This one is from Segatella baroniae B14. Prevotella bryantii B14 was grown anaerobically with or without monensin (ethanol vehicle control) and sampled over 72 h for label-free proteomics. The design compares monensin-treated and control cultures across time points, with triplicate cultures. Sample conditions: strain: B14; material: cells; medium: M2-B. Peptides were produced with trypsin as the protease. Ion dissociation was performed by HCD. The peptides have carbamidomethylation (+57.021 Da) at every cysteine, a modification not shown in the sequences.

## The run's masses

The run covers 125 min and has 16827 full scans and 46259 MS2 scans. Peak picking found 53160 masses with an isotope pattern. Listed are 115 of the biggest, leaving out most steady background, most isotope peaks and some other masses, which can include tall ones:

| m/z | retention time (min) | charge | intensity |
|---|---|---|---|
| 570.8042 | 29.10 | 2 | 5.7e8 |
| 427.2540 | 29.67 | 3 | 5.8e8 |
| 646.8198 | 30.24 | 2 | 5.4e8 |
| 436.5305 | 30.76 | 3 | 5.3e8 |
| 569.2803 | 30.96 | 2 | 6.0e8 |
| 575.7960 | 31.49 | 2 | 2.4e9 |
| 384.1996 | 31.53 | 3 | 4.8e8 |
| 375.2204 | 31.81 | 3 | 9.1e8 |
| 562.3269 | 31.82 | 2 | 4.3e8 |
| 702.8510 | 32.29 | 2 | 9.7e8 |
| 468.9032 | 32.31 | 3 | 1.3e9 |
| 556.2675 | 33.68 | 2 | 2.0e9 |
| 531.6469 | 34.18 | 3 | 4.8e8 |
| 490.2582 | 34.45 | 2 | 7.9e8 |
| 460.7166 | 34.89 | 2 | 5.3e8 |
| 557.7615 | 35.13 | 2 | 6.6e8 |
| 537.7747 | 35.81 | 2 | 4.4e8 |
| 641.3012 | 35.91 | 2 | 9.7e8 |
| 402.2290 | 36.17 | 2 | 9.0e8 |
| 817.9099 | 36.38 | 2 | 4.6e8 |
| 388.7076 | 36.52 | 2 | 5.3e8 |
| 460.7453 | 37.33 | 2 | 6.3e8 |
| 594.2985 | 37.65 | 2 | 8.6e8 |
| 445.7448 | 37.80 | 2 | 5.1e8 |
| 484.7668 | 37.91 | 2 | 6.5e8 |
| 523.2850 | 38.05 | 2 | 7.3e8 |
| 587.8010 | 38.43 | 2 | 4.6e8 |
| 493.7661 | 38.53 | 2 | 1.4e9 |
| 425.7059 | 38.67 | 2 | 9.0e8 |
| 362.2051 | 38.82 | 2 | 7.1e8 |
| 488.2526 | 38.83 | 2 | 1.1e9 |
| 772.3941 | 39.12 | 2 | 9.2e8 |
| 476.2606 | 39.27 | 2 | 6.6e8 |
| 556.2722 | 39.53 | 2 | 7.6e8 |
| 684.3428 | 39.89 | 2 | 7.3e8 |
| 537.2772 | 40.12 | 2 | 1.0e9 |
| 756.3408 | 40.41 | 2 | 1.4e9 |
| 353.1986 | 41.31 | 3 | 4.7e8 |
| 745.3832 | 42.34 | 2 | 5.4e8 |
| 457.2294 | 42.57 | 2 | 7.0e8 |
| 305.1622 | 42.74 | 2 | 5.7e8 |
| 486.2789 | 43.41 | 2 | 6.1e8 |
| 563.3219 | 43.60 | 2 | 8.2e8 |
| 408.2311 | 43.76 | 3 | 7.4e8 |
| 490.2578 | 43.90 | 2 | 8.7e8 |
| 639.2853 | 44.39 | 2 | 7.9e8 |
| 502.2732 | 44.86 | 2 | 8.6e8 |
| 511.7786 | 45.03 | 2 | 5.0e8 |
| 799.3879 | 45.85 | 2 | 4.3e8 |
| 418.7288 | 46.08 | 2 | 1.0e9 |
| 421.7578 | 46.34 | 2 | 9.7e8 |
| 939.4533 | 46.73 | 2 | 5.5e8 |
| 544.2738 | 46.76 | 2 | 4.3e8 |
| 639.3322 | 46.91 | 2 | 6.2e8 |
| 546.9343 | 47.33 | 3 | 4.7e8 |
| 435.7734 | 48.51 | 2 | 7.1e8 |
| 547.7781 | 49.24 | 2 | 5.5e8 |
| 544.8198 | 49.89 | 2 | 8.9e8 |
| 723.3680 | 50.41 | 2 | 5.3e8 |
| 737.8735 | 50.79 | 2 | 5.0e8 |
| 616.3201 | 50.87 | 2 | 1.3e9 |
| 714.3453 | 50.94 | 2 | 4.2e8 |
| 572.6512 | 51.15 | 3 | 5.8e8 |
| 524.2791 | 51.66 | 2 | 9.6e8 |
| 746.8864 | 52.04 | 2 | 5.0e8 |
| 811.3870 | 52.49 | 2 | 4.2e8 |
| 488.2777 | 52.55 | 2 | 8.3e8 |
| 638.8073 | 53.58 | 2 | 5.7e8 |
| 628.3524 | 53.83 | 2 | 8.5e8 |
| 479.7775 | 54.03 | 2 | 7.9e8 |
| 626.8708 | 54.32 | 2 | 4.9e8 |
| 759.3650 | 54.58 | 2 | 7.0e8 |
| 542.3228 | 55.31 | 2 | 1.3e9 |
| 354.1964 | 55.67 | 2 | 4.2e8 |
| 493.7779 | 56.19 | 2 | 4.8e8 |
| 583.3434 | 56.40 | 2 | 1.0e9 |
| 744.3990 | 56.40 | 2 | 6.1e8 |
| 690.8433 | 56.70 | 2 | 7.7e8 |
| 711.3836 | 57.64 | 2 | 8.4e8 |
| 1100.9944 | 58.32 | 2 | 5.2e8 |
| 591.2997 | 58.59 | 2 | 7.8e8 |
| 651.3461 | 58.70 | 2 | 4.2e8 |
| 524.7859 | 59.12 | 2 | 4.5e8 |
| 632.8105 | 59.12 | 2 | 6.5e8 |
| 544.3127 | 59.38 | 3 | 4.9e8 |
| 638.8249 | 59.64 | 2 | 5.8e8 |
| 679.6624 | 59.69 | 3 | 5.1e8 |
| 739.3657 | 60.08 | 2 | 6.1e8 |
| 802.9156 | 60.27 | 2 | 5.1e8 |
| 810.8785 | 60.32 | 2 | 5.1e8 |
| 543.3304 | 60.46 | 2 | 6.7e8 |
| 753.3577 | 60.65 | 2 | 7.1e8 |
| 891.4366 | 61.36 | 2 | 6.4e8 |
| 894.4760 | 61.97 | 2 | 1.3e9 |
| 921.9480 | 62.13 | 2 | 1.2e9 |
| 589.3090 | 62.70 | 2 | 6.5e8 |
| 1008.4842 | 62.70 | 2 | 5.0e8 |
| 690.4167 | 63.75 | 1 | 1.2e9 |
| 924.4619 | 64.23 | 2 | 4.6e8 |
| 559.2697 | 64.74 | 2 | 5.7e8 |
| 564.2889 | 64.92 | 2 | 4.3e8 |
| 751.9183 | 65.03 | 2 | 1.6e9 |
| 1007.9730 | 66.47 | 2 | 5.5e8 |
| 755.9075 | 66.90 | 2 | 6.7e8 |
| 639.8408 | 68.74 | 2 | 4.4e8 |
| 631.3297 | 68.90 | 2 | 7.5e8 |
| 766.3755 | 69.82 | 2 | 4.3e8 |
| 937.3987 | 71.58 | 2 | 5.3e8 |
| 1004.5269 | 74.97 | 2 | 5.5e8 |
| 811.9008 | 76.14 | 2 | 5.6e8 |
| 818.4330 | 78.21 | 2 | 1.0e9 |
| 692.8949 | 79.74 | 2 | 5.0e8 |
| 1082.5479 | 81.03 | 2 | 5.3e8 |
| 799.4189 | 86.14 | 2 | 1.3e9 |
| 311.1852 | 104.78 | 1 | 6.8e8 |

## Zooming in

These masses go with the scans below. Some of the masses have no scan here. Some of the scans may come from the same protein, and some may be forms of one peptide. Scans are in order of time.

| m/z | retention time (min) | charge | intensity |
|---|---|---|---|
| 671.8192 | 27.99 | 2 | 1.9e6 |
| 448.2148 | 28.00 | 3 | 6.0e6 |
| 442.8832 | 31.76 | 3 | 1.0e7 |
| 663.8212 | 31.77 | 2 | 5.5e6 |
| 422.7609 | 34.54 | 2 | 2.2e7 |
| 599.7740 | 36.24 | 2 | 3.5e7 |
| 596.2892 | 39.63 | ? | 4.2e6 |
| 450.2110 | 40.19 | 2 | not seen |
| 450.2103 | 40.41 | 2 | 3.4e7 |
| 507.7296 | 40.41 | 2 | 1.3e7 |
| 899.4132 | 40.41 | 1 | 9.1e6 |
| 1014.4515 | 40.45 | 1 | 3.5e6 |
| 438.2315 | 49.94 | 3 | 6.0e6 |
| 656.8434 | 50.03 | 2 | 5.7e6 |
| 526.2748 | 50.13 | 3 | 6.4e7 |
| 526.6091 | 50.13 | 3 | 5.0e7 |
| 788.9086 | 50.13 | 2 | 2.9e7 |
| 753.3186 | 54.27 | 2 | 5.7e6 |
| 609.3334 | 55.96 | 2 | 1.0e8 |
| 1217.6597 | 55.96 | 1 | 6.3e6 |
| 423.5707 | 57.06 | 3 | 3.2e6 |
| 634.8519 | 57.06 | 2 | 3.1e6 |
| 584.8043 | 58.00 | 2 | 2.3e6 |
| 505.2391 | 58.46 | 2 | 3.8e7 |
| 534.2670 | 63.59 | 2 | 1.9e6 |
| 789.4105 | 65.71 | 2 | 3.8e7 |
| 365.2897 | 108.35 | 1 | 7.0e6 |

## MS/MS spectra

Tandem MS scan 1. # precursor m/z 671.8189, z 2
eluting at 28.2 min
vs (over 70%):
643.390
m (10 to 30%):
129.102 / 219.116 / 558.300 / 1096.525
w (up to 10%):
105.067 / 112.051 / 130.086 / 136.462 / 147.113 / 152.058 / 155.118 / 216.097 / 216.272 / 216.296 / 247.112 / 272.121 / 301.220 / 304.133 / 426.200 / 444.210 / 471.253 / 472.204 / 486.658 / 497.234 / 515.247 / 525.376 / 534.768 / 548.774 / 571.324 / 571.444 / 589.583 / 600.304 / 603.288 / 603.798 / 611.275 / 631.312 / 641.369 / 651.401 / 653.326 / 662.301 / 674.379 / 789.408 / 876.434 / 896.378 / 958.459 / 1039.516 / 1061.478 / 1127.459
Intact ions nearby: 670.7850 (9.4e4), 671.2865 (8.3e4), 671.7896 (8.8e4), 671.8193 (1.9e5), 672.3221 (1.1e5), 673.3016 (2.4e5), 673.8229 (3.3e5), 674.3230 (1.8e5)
Top hit: M[Oxidation]VGYSDAEAQKK
Estimated confidence: 99%
Protein: Endopeptidase PepO (pepO, D8DUH8, Segatella baroniae)
Peak annotations: a(2) = 219.12, y(10) = 1096.53, y(1)-H2O = 129.10, b(2) = 247.11, y(8) = 876.43, y(1) = 147.11, y(9) = 1039.52, b(3) = 304.13, y(6) = 674.38, y(1)-NH3 = 130.09, y(7) = 789.41, y(10)²⁺ = 548.77

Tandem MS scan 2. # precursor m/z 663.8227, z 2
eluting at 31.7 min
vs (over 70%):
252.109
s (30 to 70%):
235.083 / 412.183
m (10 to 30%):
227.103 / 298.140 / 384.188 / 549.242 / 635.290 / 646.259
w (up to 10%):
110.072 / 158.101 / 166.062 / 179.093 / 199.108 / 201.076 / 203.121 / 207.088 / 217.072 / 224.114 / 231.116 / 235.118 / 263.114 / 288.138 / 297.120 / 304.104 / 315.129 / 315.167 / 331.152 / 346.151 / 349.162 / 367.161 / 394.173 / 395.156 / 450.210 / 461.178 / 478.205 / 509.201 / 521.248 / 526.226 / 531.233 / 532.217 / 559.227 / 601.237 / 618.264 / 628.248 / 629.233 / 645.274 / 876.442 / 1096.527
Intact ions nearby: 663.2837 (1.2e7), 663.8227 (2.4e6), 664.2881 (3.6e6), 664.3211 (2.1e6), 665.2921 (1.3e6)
Relative to scan 1, this peptide measures about 15.99 Da lighter. Shared peaks include that scan's y(8) and y(10). Moved by the same mass: scan 1's b(2) to 231.12, b(3) to 288.14.
Top hit: MVGYSDAEAQKK
Estimated confidence: 90%
Protein: Endopeptidase PepO (pepO, D8DUH8, Segatella baroniae)
Peak annotations: a(2) = 203.12, y(10) = 1096.53, b(2) = 231.12, y(8) = 876.44, b(3) = 288.14

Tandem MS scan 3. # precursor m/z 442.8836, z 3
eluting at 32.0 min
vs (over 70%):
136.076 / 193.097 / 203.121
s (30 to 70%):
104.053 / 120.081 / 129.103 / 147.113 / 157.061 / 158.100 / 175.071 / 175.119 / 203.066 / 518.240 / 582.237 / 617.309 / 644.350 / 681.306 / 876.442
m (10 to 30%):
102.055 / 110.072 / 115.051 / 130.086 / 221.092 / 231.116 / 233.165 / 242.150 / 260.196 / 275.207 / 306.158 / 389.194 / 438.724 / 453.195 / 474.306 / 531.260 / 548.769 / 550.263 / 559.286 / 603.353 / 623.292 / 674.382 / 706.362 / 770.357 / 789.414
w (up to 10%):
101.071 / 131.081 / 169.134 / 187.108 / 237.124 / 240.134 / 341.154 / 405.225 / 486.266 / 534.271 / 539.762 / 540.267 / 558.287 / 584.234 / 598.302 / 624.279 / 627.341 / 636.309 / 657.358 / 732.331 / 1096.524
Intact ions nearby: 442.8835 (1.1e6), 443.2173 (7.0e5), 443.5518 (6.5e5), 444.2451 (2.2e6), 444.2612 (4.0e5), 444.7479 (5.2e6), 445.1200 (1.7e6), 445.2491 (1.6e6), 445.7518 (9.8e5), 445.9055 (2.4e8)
Same neutral mass as scan 2, in a different charge state and at about the same time. Recurring here: that scan's b(2), y(8) and y(10).
Top hit: MVGYSDAEAQKK
Estimated confidence: 99%
Protein: Endopeptidase PepO (pepO, D8DUH8, Segatella baroniae)
Peak annotations: Y immonium = 136.08, a(2) = 203.12, y(8) = 876.44, y(1)-H2O = 129.10, M immonium = 104.05, y(1) = 147.11, y(10)²⁺ = 548.77, y(6) = 674.38, y(1)-NH3 = 130.09, y(7) = 789.41, y(8)²⁺ = 438.72, y(4) = 474.31, y(5) = 603.35, b(2) = 231.12, E immonium = 102.06, y(2) = 275.21, y(11)²⁺ = 598.30, y(10)-H2O²⁺ M+1 = 540.27, Q immonium = 101.07, y(10)-H2O²⁺ = 539.76, y(10) = 1096.52, y(6)-NH3 = 657.36

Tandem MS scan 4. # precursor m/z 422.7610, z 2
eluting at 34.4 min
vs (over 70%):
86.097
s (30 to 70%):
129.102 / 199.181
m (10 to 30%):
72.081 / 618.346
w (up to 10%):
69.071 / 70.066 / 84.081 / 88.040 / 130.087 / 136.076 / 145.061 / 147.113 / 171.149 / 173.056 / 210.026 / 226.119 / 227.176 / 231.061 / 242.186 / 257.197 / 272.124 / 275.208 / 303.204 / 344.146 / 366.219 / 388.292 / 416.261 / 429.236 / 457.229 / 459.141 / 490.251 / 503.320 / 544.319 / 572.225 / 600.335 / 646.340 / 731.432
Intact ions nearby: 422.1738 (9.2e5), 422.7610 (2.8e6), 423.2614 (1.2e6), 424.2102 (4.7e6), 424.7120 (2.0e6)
Top hit: LIDDLKK
Estimated confidence: 99%
Protein: Endopeptidase PepO (pepO, D8DUH8, Segatella baroniae)
Peak annotations: L/I immonium = 86.10, a(2) = 199.18, y(1)-H2O = 129.10, y(5) = 618.35, y(2) = 275.21, K-NH3 immonium = 84.08, y(3) = 388.29, y(6) = 731.43, y(1) = 147.11, int. IDD = 344.15, b(2) = 227.18, int. LK = 242.19, y(4) = 503.32, y(1)-NH3 = 130.09, b(4) = 457.23, y(2)-H2O = 257.20, y(6)²⁺ = 366.22, int. DD = 231.06, D immonium = 88.04, a(4) = 429.24, y(5)-H2O = 600.34

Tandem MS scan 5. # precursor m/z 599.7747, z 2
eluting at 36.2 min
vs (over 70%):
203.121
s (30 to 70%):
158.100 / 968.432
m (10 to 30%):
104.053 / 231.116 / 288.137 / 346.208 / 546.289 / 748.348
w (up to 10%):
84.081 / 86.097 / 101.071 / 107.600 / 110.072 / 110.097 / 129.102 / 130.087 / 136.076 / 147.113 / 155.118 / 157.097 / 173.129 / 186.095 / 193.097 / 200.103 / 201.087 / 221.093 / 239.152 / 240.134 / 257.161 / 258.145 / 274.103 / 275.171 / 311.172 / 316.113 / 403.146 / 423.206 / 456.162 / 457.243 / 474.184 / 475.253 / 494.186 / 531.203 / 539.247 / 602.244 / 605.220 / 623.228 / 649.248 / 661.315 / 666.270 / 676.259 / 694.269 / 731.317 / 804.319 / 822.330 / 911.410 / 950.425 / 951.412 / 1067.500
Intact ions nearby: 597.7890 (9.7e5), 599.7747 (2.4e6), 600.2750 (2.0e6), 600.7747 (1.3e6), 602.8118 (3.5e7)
Compared with scan 3, the neutral mass is about 128.09 Da lighter. Recurring here: scan 3's b(2) and y(1). Moved by the same mass: that scan's y(4) to 346.21 (y(3) here), y(5) to 475.25 (y(4) here), y(6) to 546.29 (y(5) here), y(7) to 661.32 (y(6) here), y(8) to 748.35 (y(7) here).
Top hit: MVGYSDAEAQK
Estimated confidence: 99%
Protein: Endopeptidase PepO (pepO, D8DUH8, Segatella baroniae)
Peak annotations: a(2) = 203.12, y(9) = 968.43, y(7) = 748.35, M immonium = 104.05, b(2) = 231.12, y(3) = 346.21, b(3) = 288.14, y(5) = 546.29, Y immonium = 136.08, y(6) = 661.32, y(1)-H2O = 129.10, y(8) = 911.41, y(10) = 1067.50, int. GY-CO = 193.10, y(4) = 475.25, y(2) = 275.17, y(1) = 147.11, y(2)-NH3 = 258.15, K-NH3 immonium = 84.08, y(2)-H2O = 257.16, y(9)-H2O = 950.43, int. SDAE = 403.15, y(1)-NH3 = 130.09, y(9)-NH3 = 951.41, int. AE = 201.09, int. GY = 221.09, int. AQ = 200.10, int. SDA = 274.10, Q immonium = 101.07, int. VG = 157.10, y(4)-H2O = 457.24, int. DAE = 316.11, y(7)-NH3 = 731.32

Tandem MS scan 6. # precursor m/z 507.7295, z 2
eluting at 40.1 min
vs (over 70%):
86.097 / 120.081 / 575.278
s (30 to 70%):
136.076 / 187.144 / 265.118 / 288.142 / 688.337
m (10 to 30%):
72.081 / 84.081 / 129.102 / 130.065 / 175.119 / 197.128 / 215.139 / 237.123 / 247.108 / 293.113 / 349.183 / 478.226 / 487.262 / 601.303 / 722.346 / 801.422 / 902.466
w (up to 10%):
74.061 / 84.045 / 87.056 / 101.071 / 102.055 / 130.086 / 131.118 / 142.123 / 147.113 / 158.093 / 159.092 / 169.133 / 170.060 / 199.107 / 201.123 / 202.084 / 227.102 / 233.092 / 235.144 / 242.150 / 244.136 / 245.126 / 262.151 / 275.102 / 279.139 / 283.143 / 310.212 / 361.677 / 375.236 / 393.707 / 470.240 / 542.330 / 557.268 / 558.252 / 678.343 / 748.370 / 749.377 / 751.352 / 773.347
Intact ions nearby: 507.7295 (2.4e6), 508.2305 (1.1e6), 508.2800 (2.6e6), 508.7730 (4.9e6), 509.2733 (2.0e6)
Top hit: EYFPESSR
Estimated confidence: 99%
Protein: Endopeptidase PepO (pepO, D8DUH8, Segatella baroniae)
Peak annotations: F immonium = 120.08, y(5) = 575.28, a(2) = 265.12, y(5)²⁺ = 288.14, Y immonium = 136.08, b(2) = 293.11, y(6) = 722.35, y(3) = 349.18, y(4) = 478.23, y(1) = 175.12, b(2)-H2O = 275.10, y(6)²⁺ = 361.68, y(2) = 262.15, int. PE = 227.10, int. PE-CO = 199.11, E-H2O immonium = 84.05, a(1) = 102.06, y(5)-NH3 = 558.25, y(5)-H2O²⁺ = 279.14, y(1)-NH3 = 158.09, y(5)-H2O = 557.27, y(2)-NH3 = 245.13
Probable second peptide in the scan: ITISNPTNR, charge 2, m/z 508.28; its peaks: b(2) = 215.14, y(4) = 487.26, y(5) = 601.30, y(6) = 688.34, y(7) = 801.42, y(8) = 902.47

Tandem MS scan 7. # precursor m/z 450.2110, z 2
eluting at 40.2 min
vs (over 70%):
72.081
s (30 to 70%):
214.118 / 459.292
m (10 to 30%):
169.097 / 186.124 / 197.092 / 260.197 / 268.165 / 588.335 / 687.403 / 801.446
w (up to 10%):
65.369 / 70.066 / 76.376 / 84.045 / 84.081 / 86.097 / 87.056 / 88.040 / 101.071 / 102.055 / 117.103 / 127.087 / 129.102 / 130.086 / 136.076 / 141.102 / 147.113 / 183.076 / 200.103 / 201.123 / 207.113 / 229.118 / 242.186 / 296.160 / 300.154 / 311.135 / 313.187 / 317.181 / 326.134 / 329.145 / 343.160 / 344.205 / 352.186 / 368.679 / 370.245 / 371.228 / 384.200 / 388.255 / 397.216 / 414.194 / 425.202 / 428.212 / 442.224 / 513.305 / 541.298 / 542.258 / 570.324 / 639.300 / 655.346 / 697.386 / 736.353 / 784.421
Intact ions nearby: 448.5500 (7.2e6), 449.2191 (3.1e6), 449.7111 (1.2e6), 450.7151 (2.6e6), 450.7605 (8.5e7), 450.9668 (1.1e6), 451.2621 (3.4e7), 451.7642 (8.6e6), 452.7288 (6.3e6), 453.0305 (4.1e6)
Top hit: YPTDFEK
Estimated confidence: 90%
Protein: Endopeptidase PepO (pepO, D8DUH8, Segatella baroniae)
Peak annotations: Y immonium = 136.08, y(1) = 147.11, y(1)-H2O = 129.10, K-NH3 immonium = 84.08, y(1)-NH3 = 130.09, P immonium = 70.07, y(6)²⁺ = 368.68, D immonium = 88.04, E-H2O immonium = 84.05, y(5) = 639.30, E immonium = 102.06, y(6) = 736.35
Probable second peptide in the scan: VNVEAQLK, charge 2, m/z 450.76; its peaks: b(2) = 214.12, y(2) = 260.20, b(3) = 313.19, y(3) = 388.26, y(4) = 459.29, y(5) = 588.34, y(6) = 687.40, y(7) = 801.45

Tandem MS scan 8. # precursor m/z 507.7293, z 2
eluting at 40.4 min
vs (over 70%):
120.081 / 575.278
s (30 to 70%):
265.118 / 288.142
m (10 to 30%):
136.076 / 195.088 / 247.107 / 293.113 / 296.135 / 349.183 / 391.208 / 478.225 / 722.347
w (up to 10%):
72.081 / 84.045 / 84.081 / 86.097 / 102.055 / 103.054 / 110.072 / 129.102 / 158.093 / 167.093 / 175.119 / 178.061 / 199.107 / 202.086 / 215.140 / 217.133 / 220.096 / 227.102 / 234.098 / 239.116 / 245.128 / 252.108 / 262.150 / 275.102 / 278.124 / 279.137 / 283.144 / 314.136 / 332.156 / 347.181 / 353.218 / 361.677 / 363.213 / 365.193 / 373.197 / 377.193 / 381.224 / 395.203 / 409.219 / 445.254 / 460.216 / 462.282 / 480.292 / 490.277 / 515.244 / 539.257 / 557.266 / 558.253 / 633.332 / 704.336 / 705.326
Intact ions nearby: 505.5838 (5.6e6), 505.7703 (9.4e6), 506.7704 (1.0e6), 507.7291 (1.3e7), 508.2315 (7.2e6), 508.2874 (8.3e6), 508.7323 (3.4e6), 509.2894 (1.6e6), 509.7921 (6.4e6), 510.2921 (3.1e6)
The same precursor as scan 6 and at about the same time. Recurring here: that scan's y(1), y(2), y(3), y(4), y(5), y(5)²⁺, y(6) and y(6)²⁺.
Top hit: EYFPESSR
Estimated confidence: 99%
Protein: Endopeptidase PepO (pepO, D8DUH8, Segatella baroniae)
Peak annotations: y(5) = 575.28, F immonium = 120.08, y(5)²⁺ = 288.14, a(2) = 265.12, y(6) = 722.35, b(2) = 293.11, y(3) = 349.18, y(4) = 478.23, Y immonium = 136.08, b(2)-H2O = 275.10, y(1) = 175.12, y(6)²⁺ = 361.68, int. PE = 227.10, y(5)-NH3 = 558.25, int. PE-CO = 199.11, a(1) = 102.06, y(5)-H2O²⁺ = 279.14, y(5)-H2O = 557.27, y(4)-H2O = 460.22, y(2) = 262.15, E-H2O immonium = 84.05, int. FP-CO = 217.13, int. PES = 314.14, int. FP = 245.13, y(3)-NH3 = 332.16, y(1)-NH3 = 158.09, y(6)-NH3 = 705.33, y(6)-H2O = 704.34

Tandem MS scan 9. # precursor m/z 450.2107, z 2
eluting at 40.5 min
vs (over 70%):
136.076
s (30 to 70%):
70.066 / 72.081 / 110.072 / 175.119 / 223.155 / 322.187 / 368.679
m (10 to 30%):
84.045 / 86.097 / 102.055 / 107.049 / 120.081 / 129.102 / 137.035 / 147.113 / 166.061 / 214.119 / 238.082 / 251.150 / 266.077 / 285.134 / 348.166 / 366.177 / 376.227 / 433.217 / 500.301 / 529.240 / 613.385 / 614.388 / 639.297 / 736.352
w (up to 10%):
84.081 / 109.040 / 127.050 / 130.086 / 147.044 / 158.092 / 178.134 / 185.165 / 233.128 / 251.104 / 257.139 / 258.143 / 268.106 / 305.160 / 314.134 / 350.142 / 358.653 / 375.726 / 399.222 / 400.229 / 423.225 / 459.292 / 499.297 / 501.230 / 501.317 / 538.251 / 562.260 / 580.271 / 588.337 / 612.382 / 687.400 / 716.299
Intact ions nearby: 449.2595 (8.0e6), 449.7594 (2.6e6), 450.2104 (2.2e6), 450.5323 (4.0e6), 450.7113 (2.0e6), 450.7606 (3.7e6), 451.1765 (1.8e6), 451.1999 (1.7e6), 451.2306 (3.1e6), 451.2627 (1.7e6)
The same precursor as scan 7 and at about the same time. Recurring here: scan 7's y(1), y(5), y(6) and y(6)²⁺.
Top hit: YPTDFEK
Estimated confidence: 99%
Protein: Endopeptidase PepO (pepO, D8DUH8, Segatella baroniae)
Peak annotations: Y immonium = 136.08, P immonium = 70.07, y(6)²⁺ = 368.68, E immonium = 102.06, F immonium = 120.08, y(5) = 639.30, E-H2O immonium = 84.05, y(1) = 147.11, y(1)-H2O = 129.10, y(6) = 736.35, K-NH3 immonium = 84.08, y(2)-H2O = 258.14, y(3) = 423.23, y(1)-NH3 = 130.09, y(4) = 538.25, int. PTD = 314.13, a(2) = 233.13

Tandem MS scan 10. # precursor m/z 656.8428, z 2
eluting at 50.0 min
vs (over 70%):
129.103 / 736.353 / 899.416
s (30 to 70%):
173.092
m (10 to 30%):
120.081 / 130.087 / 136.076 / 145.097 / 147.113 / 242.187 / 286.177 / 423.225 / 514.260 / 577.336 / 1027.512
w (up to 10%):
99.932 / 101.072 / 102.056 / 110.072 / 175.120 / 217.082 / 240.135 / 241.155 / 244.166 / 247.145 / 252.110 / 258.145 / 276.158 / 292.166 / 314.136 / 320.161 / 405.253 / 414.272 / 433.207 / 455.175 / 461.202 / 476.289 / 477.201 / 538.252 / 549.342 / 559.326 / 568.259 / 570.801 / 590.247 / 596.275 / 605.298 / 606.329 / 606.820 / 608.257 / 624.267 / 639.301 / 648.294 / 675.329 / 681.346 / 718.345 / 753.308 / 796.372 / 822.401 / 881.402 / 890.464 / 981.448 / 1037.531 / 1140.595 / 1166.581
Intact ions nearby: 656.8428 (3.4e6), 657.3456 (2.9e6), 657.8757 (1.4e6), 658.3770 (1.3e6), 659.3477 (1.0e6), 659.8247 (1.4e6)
Against scan 7, the neutral mass is about 413.26 Da heavier. Recurring here: that scan's y(1), y(5) and y(6).
Top hit: TALKYPTDFEK
Estimated confidence: 99%
Protein: Endopeptidase PepO (pepO, D8DUH8, Segatella baroniae)
Peak annotations: y(1)-H2O = 129.10, y(6) = 736.35, y(7) = 899.42, b(2) = 173.09, int. LK = 242.19, a(2) = 145.10, y(8) = 1027.51, b(5) = 577.34, y(1) = 147.11, F immonium = 120.08, y(3) = 423.23, y(1)-NH3 = 130.09, y(8)²⁺ = 514.26, b(3) = 286.18, Y immonium = 136.08, int. PTDFE = 590.25, y(9) = 1140.60, y(7)-H2O = 881.40, b(5)-H2O = 559.33, y(2)-H2O = 258.15, y(6)-H2O = 718.35, y(4) = 538.25, y(9)²⁺ = 570.80, y(5) = 639.30, b(4) = 414.27, int. PTD = 314.14, y(2) = 276.16, int. LKY = 405.25, b(8) = 890.46, int. PTDF = 461.20, E immonium = 102.06, int. YPTD = 477.20, a(5) = 549.34, b(9) = 1037.53, int. KY = 292.17, int. ALKY = 476.29, int. TD = 217.08, b(10) = 1166.58

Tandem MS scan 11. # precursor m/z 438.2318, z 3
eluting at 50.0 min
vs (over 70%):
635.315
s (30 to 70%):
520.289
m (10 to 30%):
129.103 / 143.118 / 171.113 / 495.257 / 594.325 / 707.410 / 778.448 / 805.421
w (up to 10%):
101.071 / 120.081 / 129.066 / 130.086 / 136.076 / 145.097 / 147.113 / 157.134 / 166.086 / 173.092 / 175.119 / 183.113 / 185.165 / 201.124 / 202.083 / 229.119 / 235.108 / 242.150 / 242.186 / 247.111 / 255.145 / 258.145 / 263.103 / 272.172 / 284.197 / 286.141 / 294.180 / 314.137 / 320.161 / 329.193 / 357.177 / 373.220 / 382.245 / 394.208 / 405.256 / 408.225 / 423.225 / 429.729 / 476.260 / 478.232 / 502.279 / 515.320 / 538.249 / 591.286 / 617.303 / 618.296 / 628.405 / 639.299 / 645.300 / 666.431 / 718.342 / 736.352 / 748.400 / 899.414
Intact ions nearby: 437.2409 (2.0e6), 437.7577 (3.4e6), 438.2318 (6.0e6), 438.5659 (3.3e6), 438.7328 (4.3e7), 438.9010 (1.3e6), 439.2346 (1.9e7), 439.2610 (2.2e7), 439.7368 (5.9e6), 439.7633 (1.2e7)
The same neutral mass as scan 10, at another charge and at about the same time. Shared peaks include that scan's b(2), y(1), y(3), y(4), y(5), y(6) and y(7).
Top hit: TALKYPTDFEK
Estimated confidence: 90%
Protein: Endopeptidase PepO (pepO, D8DUH8, Segatella baroniae)
Peak annotations: y(1)-H2O = 129.10, a(2) = 145.10, y(6) = 736.35, y(7) = 899.41, F immonium = 120.08, y(1) = 147.11, b(2) = 173.09, y(1)-NH3 = 130.09, y(3) = 423.23, y(4) = 538.25, Y immonium = 136.08, y(5) = 639.30, y(6)-H2O = 718.34, y(2)-H2O = 258.15
Probable second peptide in the scan: AGIDFTPR, charge 2, m/z 438.73; its peaks: b(2) = 129.07, y(1) = 175.12, b(3) = 242.15, y(2) = 272.17, b(4) = 357.18, y(3) = 373.22, y(4) = 520.29, y(5) = 635.32, y(6) = 748.40, y(7) = 805.42

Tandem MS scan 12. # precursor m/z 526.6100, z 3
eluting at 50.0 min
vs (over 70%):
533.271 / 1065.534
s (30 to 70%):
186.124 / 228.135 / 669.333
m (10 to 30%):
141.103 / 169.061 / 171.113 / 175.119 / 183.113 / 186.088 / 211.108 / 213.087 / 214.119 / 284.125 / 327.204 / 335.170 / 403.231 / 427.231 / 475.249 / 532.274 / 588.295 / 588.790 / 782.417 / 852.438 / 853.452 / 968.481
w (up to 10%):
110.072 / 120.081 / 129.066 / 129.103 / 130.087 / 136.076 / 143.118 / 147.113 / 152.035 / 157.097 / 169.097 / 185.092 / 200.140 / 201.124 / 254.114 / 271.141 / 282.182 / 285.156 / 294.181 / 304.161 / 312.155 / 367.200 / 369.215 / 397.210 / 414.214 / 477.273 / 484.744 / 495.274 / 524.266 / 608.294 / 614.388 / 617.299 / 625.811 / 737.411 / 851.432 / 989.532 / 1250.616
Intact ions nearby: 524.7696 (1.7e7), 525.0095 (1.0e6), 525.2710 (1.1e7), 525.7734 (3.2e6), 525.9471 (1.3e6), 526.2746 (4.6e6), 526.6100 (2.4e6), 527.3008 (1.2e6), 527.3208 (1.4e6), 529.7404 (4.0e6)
Top hit: INVGQPDALHEVER selected as M+1
Estimated confidence: 99%
Protein: Endopeptidase PepO (pepO, D8DUH8, Segatella baroniae)
Peak annotations: y(9)²⁺ = 533.27, y(9) = 1065.53, b(2) = 228.14, y(5) = 669.33, int. NV-CO = 186.12, y(7) = 853.45, int. PDA = 284.13, y(4) = 532.27, y(10)-NH3²⁺ = 588.79, int. PD = 213.09, int. NV = 214.12, b(2)-NH3 = 211.11, y(1) = 175.12, y(5)²⁺ = 335.17, y(6) = 782.42, y(3) = 403.23, int. GQ = 186.09, y(10)-H2O²⁺ = 588.30, y(8) = 968.48, y(7)²⁺ = 427.23, b(3) = 327.20, a(2) = 200.14, int. VG-CO = 129.10, y(8)²⁺ = 484.74, int. PD-CO = 185.09, H immonium = 110.07, y(11)²⁺ = 625.81, y(11) = 1250.62, int. NVG = 271.14, y(9)-H2O²⁺ = 524.27, int. PDAL = 397.21, int. VGQ = 285.16, b(4)-NH3 = 367.20, y(2) = 304.16, y(11)-NH3²⁺ = 617.30, int. VG = 157.10

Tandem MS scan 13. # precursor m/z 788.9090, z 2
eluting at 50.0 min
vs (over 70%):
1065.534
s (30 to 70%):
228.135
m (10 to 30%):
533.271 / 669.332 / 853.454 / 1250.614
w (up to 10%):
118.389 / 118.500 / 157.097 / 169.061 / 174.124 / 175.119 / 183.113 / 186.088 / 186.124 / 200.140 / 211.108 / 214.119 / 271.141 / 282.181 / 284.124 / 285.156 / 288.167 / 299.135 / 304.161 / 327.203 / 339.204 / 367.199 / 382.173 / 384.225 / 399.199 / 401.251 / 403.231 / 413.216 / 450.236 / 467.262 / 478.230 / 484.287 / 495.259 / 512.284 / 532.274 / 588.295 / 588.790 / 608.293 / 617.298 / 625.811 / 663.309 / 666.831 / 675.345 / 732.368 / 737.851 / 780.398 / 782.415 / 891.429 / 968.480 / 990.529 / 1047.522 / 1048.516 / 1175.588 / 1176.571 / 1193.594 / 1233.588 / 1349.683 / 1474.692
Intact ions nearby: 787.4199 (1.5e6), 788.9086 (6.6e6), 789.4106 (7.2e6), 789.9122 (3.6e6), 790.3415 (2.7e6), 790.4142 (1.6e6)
Top hit: INVGQPDALHEVER
Estimated confidence: 99%
Protein: Endopeptidase PepO (pepO, D8DUH8, Segatella baroniae)
Peak annotations: y(9) = 1065.53, b(2) = 228.14, y(11) = 1250.61, y(9)²⁺ = 533.27, y(7) = 853.45, y(5) = 669.33, b(3) = 327.20, int. NV = 214.12, y(10)-NH3²⁺ = 588.79, int. VGQ = 285.16, y(12)²⁺ = 675.35, int. NVGQ = 399.20, y(4) = 532.27, int. NV-CO = 186.12, y(12) = 1349.68, b(4) = 384.23, b(5) = 512.28, y(6) = 782.42, y(11)²⁺ = 625.81, y(1) = 175.12, y(3) = 403.23, y(10)-H2O²⁺ = 588.30, y(8) = 968.48, b(2)-NH3 = 211.11, int. GQ = 186.09, y(10) = 1193.59, y(11)-NH3 = 1233.59, b(5)-NH3 = 495.26, y(10)-NH3 = 1176.57, b(4)-NH3 = 367.20, a(2) = 200.14, int. NVG = 271.14, y(9)-NH3 = 1048.52, y(2) = 304.16, y(13)²⁺ = 732.37, y(12)-NH3²⁺ = 666.83, p-NH3²⁺ = 780.40, y(9)-H2O = 1047.52, y(10)-H2O = 1175.59, int. VG = 157.10, y(11)-NH3²⁺ = 617.30, int. PDALHE = 663.31, a(5) = 484.29, int. PDA = 284.12

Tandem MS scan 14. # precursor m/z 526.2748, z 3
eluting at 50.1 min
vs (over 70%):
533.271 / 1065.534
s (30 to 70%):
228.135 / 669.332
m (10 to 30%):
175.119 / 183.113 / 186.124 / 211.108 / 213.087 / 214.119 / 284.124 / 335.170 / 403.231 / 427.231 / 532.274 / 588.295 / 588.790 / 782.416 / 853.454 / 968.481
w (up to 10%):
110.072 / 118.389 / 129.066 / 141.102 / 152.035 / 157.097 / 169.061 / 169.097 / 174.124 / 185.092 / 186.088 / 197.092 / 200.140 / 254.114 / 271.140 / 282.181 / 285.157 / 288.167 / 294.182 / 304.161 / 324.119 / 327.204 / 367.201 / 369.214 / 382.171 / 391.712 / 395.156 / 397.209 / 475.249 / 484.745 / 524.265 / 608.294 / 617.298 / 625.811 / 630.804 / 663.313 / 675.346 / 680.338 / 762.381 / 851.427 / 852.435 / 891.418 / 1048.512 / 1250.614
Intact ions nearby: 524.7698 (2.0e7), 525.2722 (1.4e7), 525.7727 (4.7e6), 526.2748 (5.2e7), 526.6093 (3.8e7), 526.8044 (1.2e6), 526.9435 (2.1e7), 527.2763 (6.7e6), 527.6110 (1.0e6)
Same neutral mass as scan 13, in a different charge state and at about the same time. Shared peaks include that scan's y(6), y(7), y(8), y(9), y(9)²⁺, y(11), y(11)²⁺ and y(12)²⁺.
Top hit: INVGQPDALHEVER
Estimated confidence: 99%
Protein: Endopeptidase PepO (pepO, D8DUH8, Segatella baroniae)
Peak annotations: y(9) = 1065.53, y(9)²⁺ = 533.27, b(2) = 228.14, y(5) = 669.33, y(7) = 853.45, y(10)-NH3²⁺ = 588.79, int. NV-CO = 186.12, y(4) = 532.27, y(8) = 968.48, y(6) = 782.42, int. PDA = 284.12, y(10)-H2O²⁺ = 588.30, int. NV = 214.12, b(2)-NH3 = 211.11, y(5)²⁺ = 335.17, int. PD = 213.09, y(3) = 403.23, y(7)²⁺ = 427.23, y(1) = 175.12, int. GQ = 186.09, y(11) = 1250.61, y(11)²⁺ = 625.81, y(8)²⁺ = 484.75, a(2) = 200.14, y(9)-H2O²⁺ = 524.27, int. VGQ = 285.16, int. NVG = 271.14, y(12)²⁺ = 675.35, y(11)-NH3²⁺ = 617.30, int. PDAL = 397.21, H immonium = 110.07, b(4)-NH3 = 367.20, y(2) = 304.16, int. PD-CO = 185.09, y(6)²⁺ = 391.71, int. PDALHE = 663.31, b(3) = 327.20, y(9)-NH3 = 1048.51, int. VG = 157.10

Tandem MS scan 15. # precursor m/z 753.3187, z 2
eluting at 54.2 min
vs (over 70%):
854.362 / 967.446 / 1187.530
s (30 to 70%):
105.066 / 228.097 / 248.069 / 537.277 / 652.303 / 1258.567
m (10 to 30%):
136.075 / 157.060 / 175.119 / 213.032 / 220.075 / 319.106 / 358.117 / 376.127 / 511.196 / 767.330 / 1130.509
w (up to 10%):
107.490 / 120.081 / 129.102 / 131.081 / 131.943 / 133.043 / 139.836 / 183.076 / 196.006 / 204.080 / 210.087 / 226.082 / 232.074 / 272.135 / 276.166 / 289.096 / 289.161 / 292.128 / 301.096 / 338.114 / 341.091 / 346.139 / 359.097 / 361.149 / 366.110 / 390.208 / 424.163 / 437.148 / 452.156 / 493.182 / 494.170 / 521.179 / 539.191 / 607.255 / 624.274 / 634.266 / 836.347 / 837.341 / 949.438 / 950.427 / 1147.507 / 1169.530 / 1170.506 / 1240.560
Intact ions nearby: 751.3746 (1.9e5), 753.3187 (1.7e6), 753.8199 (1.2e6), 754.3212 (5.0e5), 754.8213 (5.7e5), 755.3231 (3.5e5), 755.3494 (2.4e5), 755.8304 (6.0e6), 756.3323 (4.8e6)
Top hit: SCAGYLSDDFTNR
Estimated confidence: 99%
Protein: Endopeptidase PepO (pepO, D8DUH8, Segatella baroniae)
Peak annotations: y(7) = 854.36, y(8) = 967.45, y(10) = 1187.53, y(11) = 1258.57, b(2) = 248.07, y(4) = 537.28, y(5) = 652.30, y(9) = 1130.51, y(6) = 767.33, Y immonium = 136.08, b(4) = 376.13, a(5) = 511.20, b(3) = 319.11, a(2) = 220.08, b(4)-H2O = 358.12, y(1) = 175.12, int. AGY = 292.13, int. CAG = 289.10, b(5) = 539.19, y(3) = 390.21, b(5)-H2O = 521.18, y(8)-NH3 = 950.43, y(2) = 289.16, int. CA = 232.07, y(8)-H2O = 949.44, y(7)-NH3 = 837.34, b(6)-H2O = 634.27, y(7)-H2O = 836.35, C(cam) immonium = 133.04, y(2)-NH3 = 272.14, int. CA-CO = 204.08, y(10)-NH3 = 1170.51, y(11)-H2O = 1240.56, int. CAGY = 452.16, F immonium = 120.08, b(3)-H2O = 301.10

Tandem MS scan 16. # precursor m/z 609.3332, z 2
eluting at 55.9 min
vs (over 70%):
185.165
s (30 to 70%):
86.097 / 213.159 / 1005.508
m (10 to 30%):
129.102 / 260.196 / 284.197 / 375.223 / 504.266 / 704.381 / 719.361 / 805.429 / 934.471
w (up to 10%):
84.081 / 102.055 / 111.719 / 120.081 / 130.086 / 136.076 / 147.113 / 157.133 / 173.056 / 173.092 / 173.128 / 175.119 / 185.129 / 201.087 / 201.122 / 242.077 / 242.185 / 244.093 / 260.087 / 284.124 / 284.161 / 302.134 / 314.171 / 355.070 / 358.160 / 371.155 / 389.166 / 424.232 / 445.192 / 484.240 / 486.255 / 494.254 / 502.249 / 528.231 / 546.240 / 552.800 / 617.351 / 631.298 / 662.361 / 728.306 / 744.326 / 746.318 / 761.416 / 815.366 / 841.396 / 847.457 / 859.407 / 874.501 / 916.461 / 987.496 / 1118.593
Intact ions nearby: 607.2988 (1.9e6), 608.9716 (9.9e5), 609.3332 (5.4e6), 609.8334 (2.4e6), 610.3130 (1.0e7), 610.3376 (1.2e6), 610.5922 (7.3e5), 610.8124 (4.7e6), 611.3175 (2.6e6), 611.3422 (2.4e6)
Top hit: VLAETSIEDLK
Estimated confidence: 99%
Protein: Endopeptidase PepO (pepO, D8DUH8, Segatella baroniae)
Peak annotations: a(2) = 185.17, y(9) = 1005.51, b(2) = 213.16, L/I immonium = 86.10, y(7) = 805.43, y(1)-H2O = 129.10, y(8) = 934.47, y(2) = 260.20, y(6) = 704.38, y(4) = 504.27, b(3) = 284.20, y(3) = 375.22, int. AE = 201.09, y(10) = 1118.59, y(1) = 147.11, K-NH3 immonium = 84.08, y(5) = 617.35, int. LA = 185.13, int. LA-CO = 157.13, int. AE-CO = 173.09, y(8)-H2O = 916.46, y(9)-H2O = 987.50, y(1)-NH3 = 130.09, int. SIED = 445.19, y(2)-H2O = 242.19, int. AET = 302.13, int. SI = 201.12, y(4)-H2O = 486.26, int. SI-CO = 173.13, int. IED = 358.16, int. LAE = 314.17, y(9)-H2O²⁺ = 494.25, E immonium = 102.06, int. AETS = 389.17, int. AET-H2O = 284.12

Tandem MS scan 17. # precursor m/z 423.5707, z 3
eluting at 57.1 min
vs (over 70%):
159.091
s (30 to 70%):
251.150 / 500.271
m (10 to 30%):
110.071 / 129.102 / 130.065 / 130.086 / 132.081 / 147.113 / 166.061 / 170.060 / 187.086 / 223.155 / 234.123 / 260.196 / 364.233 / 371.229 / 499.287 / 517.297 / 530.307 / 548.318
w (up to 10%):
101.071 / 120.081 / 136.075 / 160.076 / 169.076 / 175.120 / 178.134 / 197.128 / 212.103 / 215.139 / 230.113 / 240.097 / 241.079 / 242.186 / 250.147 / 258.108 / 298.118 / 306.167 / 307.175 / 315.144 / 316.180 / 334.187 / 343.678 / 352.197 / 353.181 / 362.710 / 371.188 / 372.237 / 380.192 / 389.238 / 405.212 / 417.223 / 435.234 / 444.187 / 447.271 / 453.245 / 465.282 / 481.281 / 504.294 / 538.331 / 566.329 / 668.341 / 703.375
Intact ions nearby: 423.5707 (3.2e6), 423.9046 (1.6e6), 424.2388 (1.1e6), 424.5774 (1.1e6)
Top hit: IHITTWQELK
Estimated confidence: 99%
Protein: Endopeptidase PepO (pepO, D8DUH8, Segatella baroniae)
Peak annotations: W immonium = 159.09, b(2) = 251.15, y(4)-NH3 = 500.27, b(3) = 364.23, y(1) = 147.11, y(2) = 260.20, y(4) = 517.30, y(1)-H2O = 129.10, y(1)-NH3 = 130.09, y(4)-H2O = 499.29, y(3)-H2O = 371.23, H immonium = 110.07, a(2) = 223.16, b(5)-H2O = 548.32, y(5) = 703.38, b(4)-H2O = 447.27, y(3) = 389.24, b(4) = 465.28, int. QE-H2O = 240.10, int. QE = 258.11, b(5) = 566.33, Q immonium = 101.07, int. HIT-H2O = 334.19, int. IT = 215.14, y(5)-NH3²⁺ = 343.68, int. HITT = 453.25, int. HIT = 352.20, y(2)-H2O = 242.19, int. WQ = 315.14, int. IT-H2O = 197.13, int. WQE = 444.19, y(4)-H2O²⁺ = 250.15, int. QE-CO = 230.11, a(5) = 538.33

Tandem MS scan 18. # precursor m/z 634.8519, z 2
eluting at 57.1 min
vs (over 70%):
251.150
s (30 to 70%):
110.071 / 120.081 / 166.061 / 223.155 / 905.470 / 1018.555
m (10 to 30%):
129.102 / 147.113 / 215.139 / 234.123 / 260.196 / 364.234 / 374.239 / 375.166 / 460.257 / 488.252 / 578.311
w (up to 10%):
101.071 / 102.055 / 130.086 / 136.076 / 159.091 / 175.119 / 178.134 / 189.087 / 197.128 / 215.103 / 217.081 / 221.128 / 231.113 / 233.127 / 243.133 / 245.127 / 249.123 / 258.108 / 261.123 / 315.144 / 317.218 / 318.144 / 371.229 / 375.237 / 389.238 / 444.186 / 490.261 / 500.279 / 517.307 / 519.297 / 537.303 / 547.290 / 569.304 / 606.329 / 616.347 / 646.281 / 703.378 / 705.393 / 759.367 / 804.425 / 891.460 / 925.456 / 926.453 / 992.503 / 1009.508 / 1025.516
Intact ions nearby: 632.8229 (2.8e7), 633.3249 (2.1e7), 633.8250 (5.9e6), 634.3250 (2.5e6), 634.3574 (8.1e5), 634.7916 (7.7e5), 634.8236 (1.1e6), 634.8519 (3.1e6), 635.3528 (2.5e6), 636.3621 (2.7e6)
Same neutral mass as scan 17, in a different charge state and at about the same time. The peaks in common include scan 17's b(2), b(3), y(1), y(2), y(3) and y(5).
Top hit: IHITTWQELK
Estimated confidence: 99%
Protein: Endopeptidase PepO (pepO, D8DUH8, Segatella baroniae)
Peak annotations: b(2) = 251.15, y(8) = 1018.56, y(7) = 905.47, a(2) = 223.16, H immonium = 110.07, y(9)²⁺ = 578.31, b(3) = 364.23, y(1) = 147.11, y(1)-H2O = 129.10, int. IT = 215.14, y(2) = 260.20, y(1)-NH3 = 130.09, y(3) = 389.24, y(6) = 804.43, int. EL = 243.13, y(5) = 703.38, W immonium = 159.09, Q immonium = 101.07, y(3)-H2O = 371.23, int. IT-H2O = 197.13, int. WQE = 444.19, int. QE = 258.11, int. WQ = 315.14, y(9)-H2O²⁺ = 569.30, b(8) = 1009.51, E immonium = 102.06
Probable second peptide in the scan: GAFTGEVSAAMVK, charge 2, m/z 634.32; its peaks: y(5) = 519.30, y(6) = 606.33, y(7) = 705.39, y(9) = 891.46, y(10) = 992.50

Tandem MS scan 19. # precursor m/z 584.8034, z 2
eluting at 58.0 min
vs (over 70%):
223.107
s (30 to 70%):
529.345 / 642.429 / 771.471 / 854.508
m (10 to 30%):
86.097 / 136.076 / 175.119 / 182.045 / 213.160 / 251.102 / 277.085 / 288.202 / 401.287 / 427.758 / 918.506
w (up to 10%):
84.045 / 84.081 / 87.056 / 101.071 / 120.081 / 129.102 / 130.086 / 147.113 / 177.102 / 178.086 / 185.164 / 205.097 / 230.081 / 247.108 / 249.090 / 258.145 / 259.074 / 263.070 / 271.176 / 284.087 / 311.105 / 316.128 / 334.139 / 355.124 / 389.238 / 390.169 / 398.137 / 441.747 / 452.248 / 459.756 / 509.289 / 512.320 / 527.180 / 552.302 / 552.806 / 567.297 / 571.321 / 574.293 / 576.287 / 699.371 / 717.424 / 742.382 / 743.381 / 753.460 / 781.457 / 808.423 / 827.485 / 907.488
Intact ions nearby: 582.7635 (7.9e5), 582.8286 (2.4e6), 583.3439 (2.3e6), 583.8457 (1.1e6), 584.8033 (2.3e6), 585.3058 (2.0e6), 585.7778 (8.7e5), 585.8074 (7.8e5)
Top hit: SYM[Oxidation]ELQIIR
Estimated confidence: 99%
Protein: Endopeptidase PepO (pepO, D8DUH8, Segatella baroniae)
Peak annotations: a(2) = 223.11, y(6) = 771.47, y(7)-CH4SO = 854.51, y(5) = 642.43, y(4) = 529.35, y(1) = 175.12, Y immonium = 136.08, y(7) = 918.51, L/I immonium = 86.10, y(3) = 401.29, y(2) = 288.20, b(2) = 251.10, int. M[Oxidation]E = 277.09, y(7)-CH4SO²⁺ = 427.76, p-CH4SO²⁺ = 552.81, b(3) = 398.14, int. M[Oxidation]EL = 390.17, E-H2O immonium = 84.05, b(3)-CH4SO = 334.14, int. M[Oxidation]E-H2O = 259.07, y(4)-NH3 = 512.32, p-NH3²⁺ = 576.29, y(6)-H2O = 753.46, y(7)²⁺ = 459.76, int. M[Oxidation]E-CO = 249.09, b(4) = 527.18, int. YM[Oxidation] = 311.11, Q immonium = 101.07, y(2)-NH3 = 271.18

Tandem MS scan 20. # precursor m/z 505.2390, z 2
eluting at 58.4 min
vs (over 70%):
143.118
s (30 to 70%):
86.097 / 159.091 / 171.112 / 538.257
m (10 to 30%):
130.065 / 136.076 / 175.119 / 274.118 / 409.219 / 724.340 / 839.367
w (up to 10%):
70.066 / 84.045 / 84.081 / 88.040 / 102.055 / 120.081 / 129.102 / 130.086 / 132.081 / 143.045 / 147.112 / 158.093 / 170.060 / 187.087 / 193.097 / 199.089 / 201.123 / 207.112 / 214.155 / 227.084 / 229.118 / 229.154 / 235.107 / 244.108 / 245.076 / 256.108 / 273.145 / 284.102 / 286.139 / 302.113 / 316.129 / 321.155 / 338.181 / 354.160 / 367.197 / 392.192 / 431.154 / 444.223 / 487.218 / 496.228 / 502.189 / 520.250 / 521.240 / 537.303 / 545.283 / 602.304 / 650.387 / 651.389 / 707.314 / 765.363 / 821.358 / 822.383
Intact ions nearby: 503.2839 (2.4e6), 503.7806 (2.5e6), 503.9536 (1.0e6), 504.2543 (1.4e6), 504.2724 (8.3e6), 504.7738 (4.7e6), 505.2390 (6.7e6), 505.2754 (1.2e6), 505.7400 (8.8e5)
Top hit: GLDWEAYR
Estimated confidence: 99%
Protein: Endopeptidase PepO (pepO, D8DUH8, Segatella baroniae)
Peak annotations: a(2) = 143.12, L/I immonium = 86.10, W immonium = 159.09, y(4) = 538.26, b(2) = 171.11, y(6) = 839.37, y(5) = 724.34, y(3) = 409.22, y(1) = 175.12, int. DW-CO = 274.12, Y immonium = 136.08, b(3) = 286.14, int. DW = 302.11, y(2) = 338.18, y(2)-NH3 = 321.16, y(5)-NH3²⁺ = 354.16, y(4)-H2O = 520.25, y(1)-NH3 = 158.09, y(3)-NH3 = 392.19, int. LD = 229.12, int. AY = 235.11, int. DWE = 431.15, y(6)-H2O = 821.36, E immonium = 102.06, D immonium = 88.04, E-H2O immonium = 84.05, int. WE = 316.13, int. LD-CO = 201.12, int. AY-CO = 207.11, int. DWEA = 502.19, y(5)-NH3 = 707.31

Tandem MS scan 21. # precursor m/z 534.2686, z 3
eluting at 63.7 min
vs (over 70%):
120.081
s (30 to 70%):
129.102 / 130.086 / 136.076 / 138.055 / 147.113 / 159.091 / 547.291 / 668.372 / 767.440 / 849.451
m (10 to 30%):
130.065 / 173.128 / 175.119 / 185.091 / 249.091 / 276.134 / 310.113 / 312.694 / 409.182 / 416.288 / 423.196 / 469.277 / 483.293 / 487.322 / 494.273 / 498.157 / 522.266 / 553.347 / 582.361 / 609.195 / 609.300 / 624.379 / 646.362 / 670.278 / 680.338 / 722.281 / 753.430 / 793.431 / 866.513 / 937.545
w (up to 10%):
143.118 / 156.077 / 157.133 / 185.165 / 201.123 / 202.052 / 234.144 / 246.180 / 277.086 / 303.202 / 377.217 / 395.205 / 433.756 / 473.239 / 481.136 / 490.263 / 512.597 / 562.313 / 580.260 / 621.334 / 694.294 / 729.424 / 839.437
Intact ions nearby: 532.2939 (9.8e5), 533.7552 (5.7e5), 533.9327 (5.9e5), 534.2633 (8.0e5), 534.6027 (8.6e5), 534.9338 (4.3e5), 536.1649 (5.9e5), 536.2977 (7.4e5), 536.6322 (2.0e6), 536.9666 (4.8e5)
Top hit: M[Oxidation]EAEWAIEHAIGVK selected as M+1
Estimated confidence: 99%
Protein: Endopeptidase PepO (pepO, D8DUH8, Segatella baroniae)
Peak annotations: y(1)-H2O = 129.10, y(1) = 147.11, y(1)-NH3 = 130.09, W immonium = 159.09, y(7) = 753.43, y(6) = 624.38, y(8) = 866.51, y(5) = 487.32, y(4) = 416.29, y(9) = 937.55, a(2) = 249.09, y(9)²⁺ = 469.28, y(6)²⁺ = 312.69, b(6)-CH4SO = 670.28, b(2) = 277.09, p-CH4SO³⁺ = 512.60, y(3) = 303.20, y(2) = 246.18, y(10)²⁺ = 562.31, y(7)²⁺ = 377.22, y(8)²⁺ = 433.76

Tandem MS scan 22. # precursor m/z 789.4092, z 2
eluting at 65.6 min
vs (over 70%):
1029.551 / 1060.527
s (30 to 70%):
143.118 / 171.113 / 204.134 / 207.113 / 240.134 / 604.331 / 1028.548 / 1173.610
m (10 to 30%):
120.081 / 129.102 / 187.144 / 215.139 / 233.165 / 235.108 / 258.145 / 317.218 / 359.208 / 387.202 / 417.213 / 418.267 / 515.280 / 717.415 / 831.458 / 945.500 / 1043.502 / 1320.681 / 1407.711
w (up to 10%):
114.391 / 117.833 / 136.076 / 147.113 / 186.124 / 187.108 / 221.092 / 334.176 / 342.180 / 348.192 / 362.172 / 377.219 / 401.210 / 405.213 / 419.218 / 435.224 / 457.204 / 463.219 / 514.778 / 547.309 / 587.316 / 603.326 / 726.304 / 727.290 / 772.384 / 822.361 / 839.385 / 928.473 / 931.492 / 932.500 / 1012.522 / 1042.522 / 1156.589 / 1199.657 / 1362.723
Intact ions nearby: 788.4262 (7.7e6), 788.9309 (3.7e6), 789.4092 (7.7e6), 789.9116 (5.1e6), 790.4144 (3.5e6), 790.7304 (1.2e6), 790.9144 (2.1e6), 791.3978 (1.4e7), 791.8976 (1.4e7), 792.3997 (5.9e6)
Top hit: AVSFIDNNLGETIGK
Estimated confidence: 99%
Protein: Endopeptidase PepO (pepO, D8DUH8, Segatella baroniae)
Peak annotations: y(10) = 1060.53, a(2) = 143.12, y(6) = 604.33, y(11) = 1173.61, b(2) = 171.11, int. SF-CO = 207.11, y(2) = 204.13, b(3)-H2O = 240.13, y(9) = 945.50, b(3) = 258.15, b(4)-H2O = 387.20, int. SF = 235.11, y(4) = 418.27, F immonium = 120.08, y(13) = 1407.71, y(7) = 717.42, y(8) = 831.46, y(7)²⁺ = 359.21, y(10)-NH3 = 1043.50, y(3) = 317.22, y(1)-H2O = 129.10, y(12) = 1320.68, int. SFI = 348.19, a(4) = 377.22, b(4) = 405.21, int. IDNN = 457.20, y(5) = 547.31, int. NNL = 342.18, y(10)-H2O = 1042.52, y(11)-NH3 = 1156.59, y(1) = 147.11, y(2)-H2O = 186.12, int. VSF = 334.18, y(2)-NH3 = 187.11, y(9)-NH3 = 928.47, int. SFID = 463.22
Probable second peptide in the scan: TIYGLPGSALVNTNR, charge 2, m/z 788.43; its peaks: b(2) = 215.14, b(4) = 435.22, y(5) = 603.33, y(9) = 931.49, y(10) = 1028.55

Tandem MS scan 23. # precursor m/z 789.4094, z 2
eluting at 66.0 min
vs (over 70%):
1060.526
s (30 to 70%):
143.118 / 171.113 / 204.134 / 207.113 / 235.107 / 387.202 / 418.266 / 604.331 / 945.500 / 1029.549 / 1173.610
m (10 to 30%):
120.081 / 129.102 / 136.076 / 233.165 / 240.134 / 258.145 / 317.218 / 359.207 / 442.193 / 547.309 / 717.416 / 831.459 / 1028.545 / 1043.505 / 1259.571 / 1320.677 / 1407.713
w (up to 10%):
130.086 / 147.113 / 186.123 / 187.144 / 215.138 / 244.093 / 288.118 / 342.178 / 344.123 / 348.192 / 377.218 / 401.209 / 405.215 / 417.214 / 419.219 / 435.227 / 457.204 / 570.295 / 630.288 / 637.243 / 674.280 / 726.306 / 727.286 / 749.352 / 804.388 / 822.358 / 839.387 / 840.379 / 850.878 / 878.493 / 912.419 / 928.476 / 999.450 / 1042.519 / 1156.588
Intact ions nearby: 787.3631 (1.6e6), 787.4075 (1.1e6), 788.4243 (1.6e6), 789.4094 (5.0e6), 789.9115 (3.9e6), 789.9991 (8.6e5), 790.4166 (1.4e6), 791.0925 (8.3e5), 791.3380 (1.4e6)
Same precursor as scan 22 and at about the same time. The peaks in common include that scan's y(7), y(7)²⁺, y(8), y(9), y(10), y(11), y(12) and y(13).
Top hit: AVSFIDNNLGETIGK
Estimated confidence: 99%
Protein: Endopeptidase PepO (pepO, D8DUH8, Segatella baroniae)
Peak annotations: y(10) = 1060.53, a(2) = 143.12, y(6) = 604.33, y(11) = 1173.61, b(2) = 171.11, y(2) = 204.13, int. SF-CO = 207.11, int. SF = 235.11, y(4) = 418.27, y(9) = 945.50, b(4)-H2O = 387.20, b(3) = 258.15, b(3)-H2O = 240.13, y(13) = 1407.71, F immonium = 120.08, y(7) = 717.42, y(8) = 831.46, y(7)²⁺ = 359.21, y(1)-H2O = 129.10, y(3) = 317.22, y(10)-NH3 = 1043.51, y(12) = 1320.68, y(5) = 547.31, int. SFI = 348.19, y(1) = 147.11, b(4) = 405.22, int. TI-CO = 187.14, int. IDNN = 457.20, a(4) = 377.22, y(11)-NH3 = 1156.59, y(2)-H2O = 186.12, y(1)-NH3 = 130.09, int. NNL = 342.18, int. TI = 215.14, int. GET = 288.12, y(9)-NH3 = 928.48, y(10)-H2O = 1042.52, int. DNN = 344.12

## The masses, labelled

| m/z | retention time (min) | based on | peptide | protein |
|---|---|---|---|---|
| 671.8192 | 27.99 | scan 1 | M[Oxidation]VGYSDAEAQKK | pepO |
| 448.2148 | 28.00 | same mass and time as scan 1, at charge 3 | M[Oxidation]VGYSDAEAQKK | pepO |
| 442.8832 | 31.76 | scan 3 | MVGYSDAEAQKK | pepO |
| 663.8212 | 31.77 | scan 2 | MVGYSDAEAQKK | pepO |
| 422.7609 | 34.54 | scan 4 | LIDDLKK | pepO |
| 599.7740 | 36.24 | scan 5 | MVGYSDAEAQK | pepO |
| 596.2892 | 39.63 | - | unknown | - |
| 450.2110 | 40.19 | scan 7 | YPTDFEK | pepO |
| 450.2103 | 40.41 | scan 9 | YPTDFEK | pepO |
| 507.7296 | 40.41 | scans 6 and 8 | EYFPESSR | pepO |
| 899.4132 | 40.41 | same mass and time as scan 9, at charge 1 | YPTDFEK | pepO |
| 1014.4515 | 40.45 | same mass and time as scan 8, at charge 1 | EYFPESSR | pepO |
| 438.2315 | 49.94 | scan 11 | TALKYPTDFEK | pepO |
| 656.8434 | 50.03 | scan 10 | TALKYPTDFEK | pepO |
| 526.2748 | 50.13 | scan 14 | INVGQPDALHEVER | pepO |
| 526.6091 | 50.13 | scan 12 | INVGQPDALHEVER selected as M+1 | pepO |
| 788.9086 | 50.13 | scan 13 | INVGQPDALHEVER | pepO |
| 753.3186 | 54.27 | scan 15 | SCAGYLSDDFTNR | pepO |
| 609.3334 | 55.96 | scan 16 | VLAETSIEDLK | pepO |
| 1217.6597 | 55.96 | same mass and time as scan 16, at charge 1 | VLAETSIEDLK | pepO |
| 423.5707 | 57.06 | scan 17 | IHITTWQELK | pepO |
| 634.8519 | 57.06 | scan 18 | IHITTWQELK | pepO |
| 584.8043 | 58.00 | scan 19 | SYM[Oxidation]ELQIIR | pepO |
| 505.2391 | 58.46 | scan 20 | GLDWEAYR | pepO |
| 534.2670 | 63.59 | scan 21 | M[Oxidation]EAEWAIEHAIGVK selected as M+1 | pepO |
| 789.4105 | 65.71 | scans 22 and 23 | AVSFIDNNLGETIGK | pepO |
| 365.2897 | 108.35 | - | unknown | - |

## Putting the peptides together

- Scans 1, 2, 3, 4, 5, 6, 7, 8, 9, 10, 11, 12, 13, 14, 15, 16, 17, 18, 19, 20, 21, 22 and 23: 14 peptides of Endopeptidase PepO (pepO, D8DUH8, Segatella baroniae). These scans cover residues 203-228, 242-251, 256-321, 342-356, 361-368 and 374-380 of its 673 residues.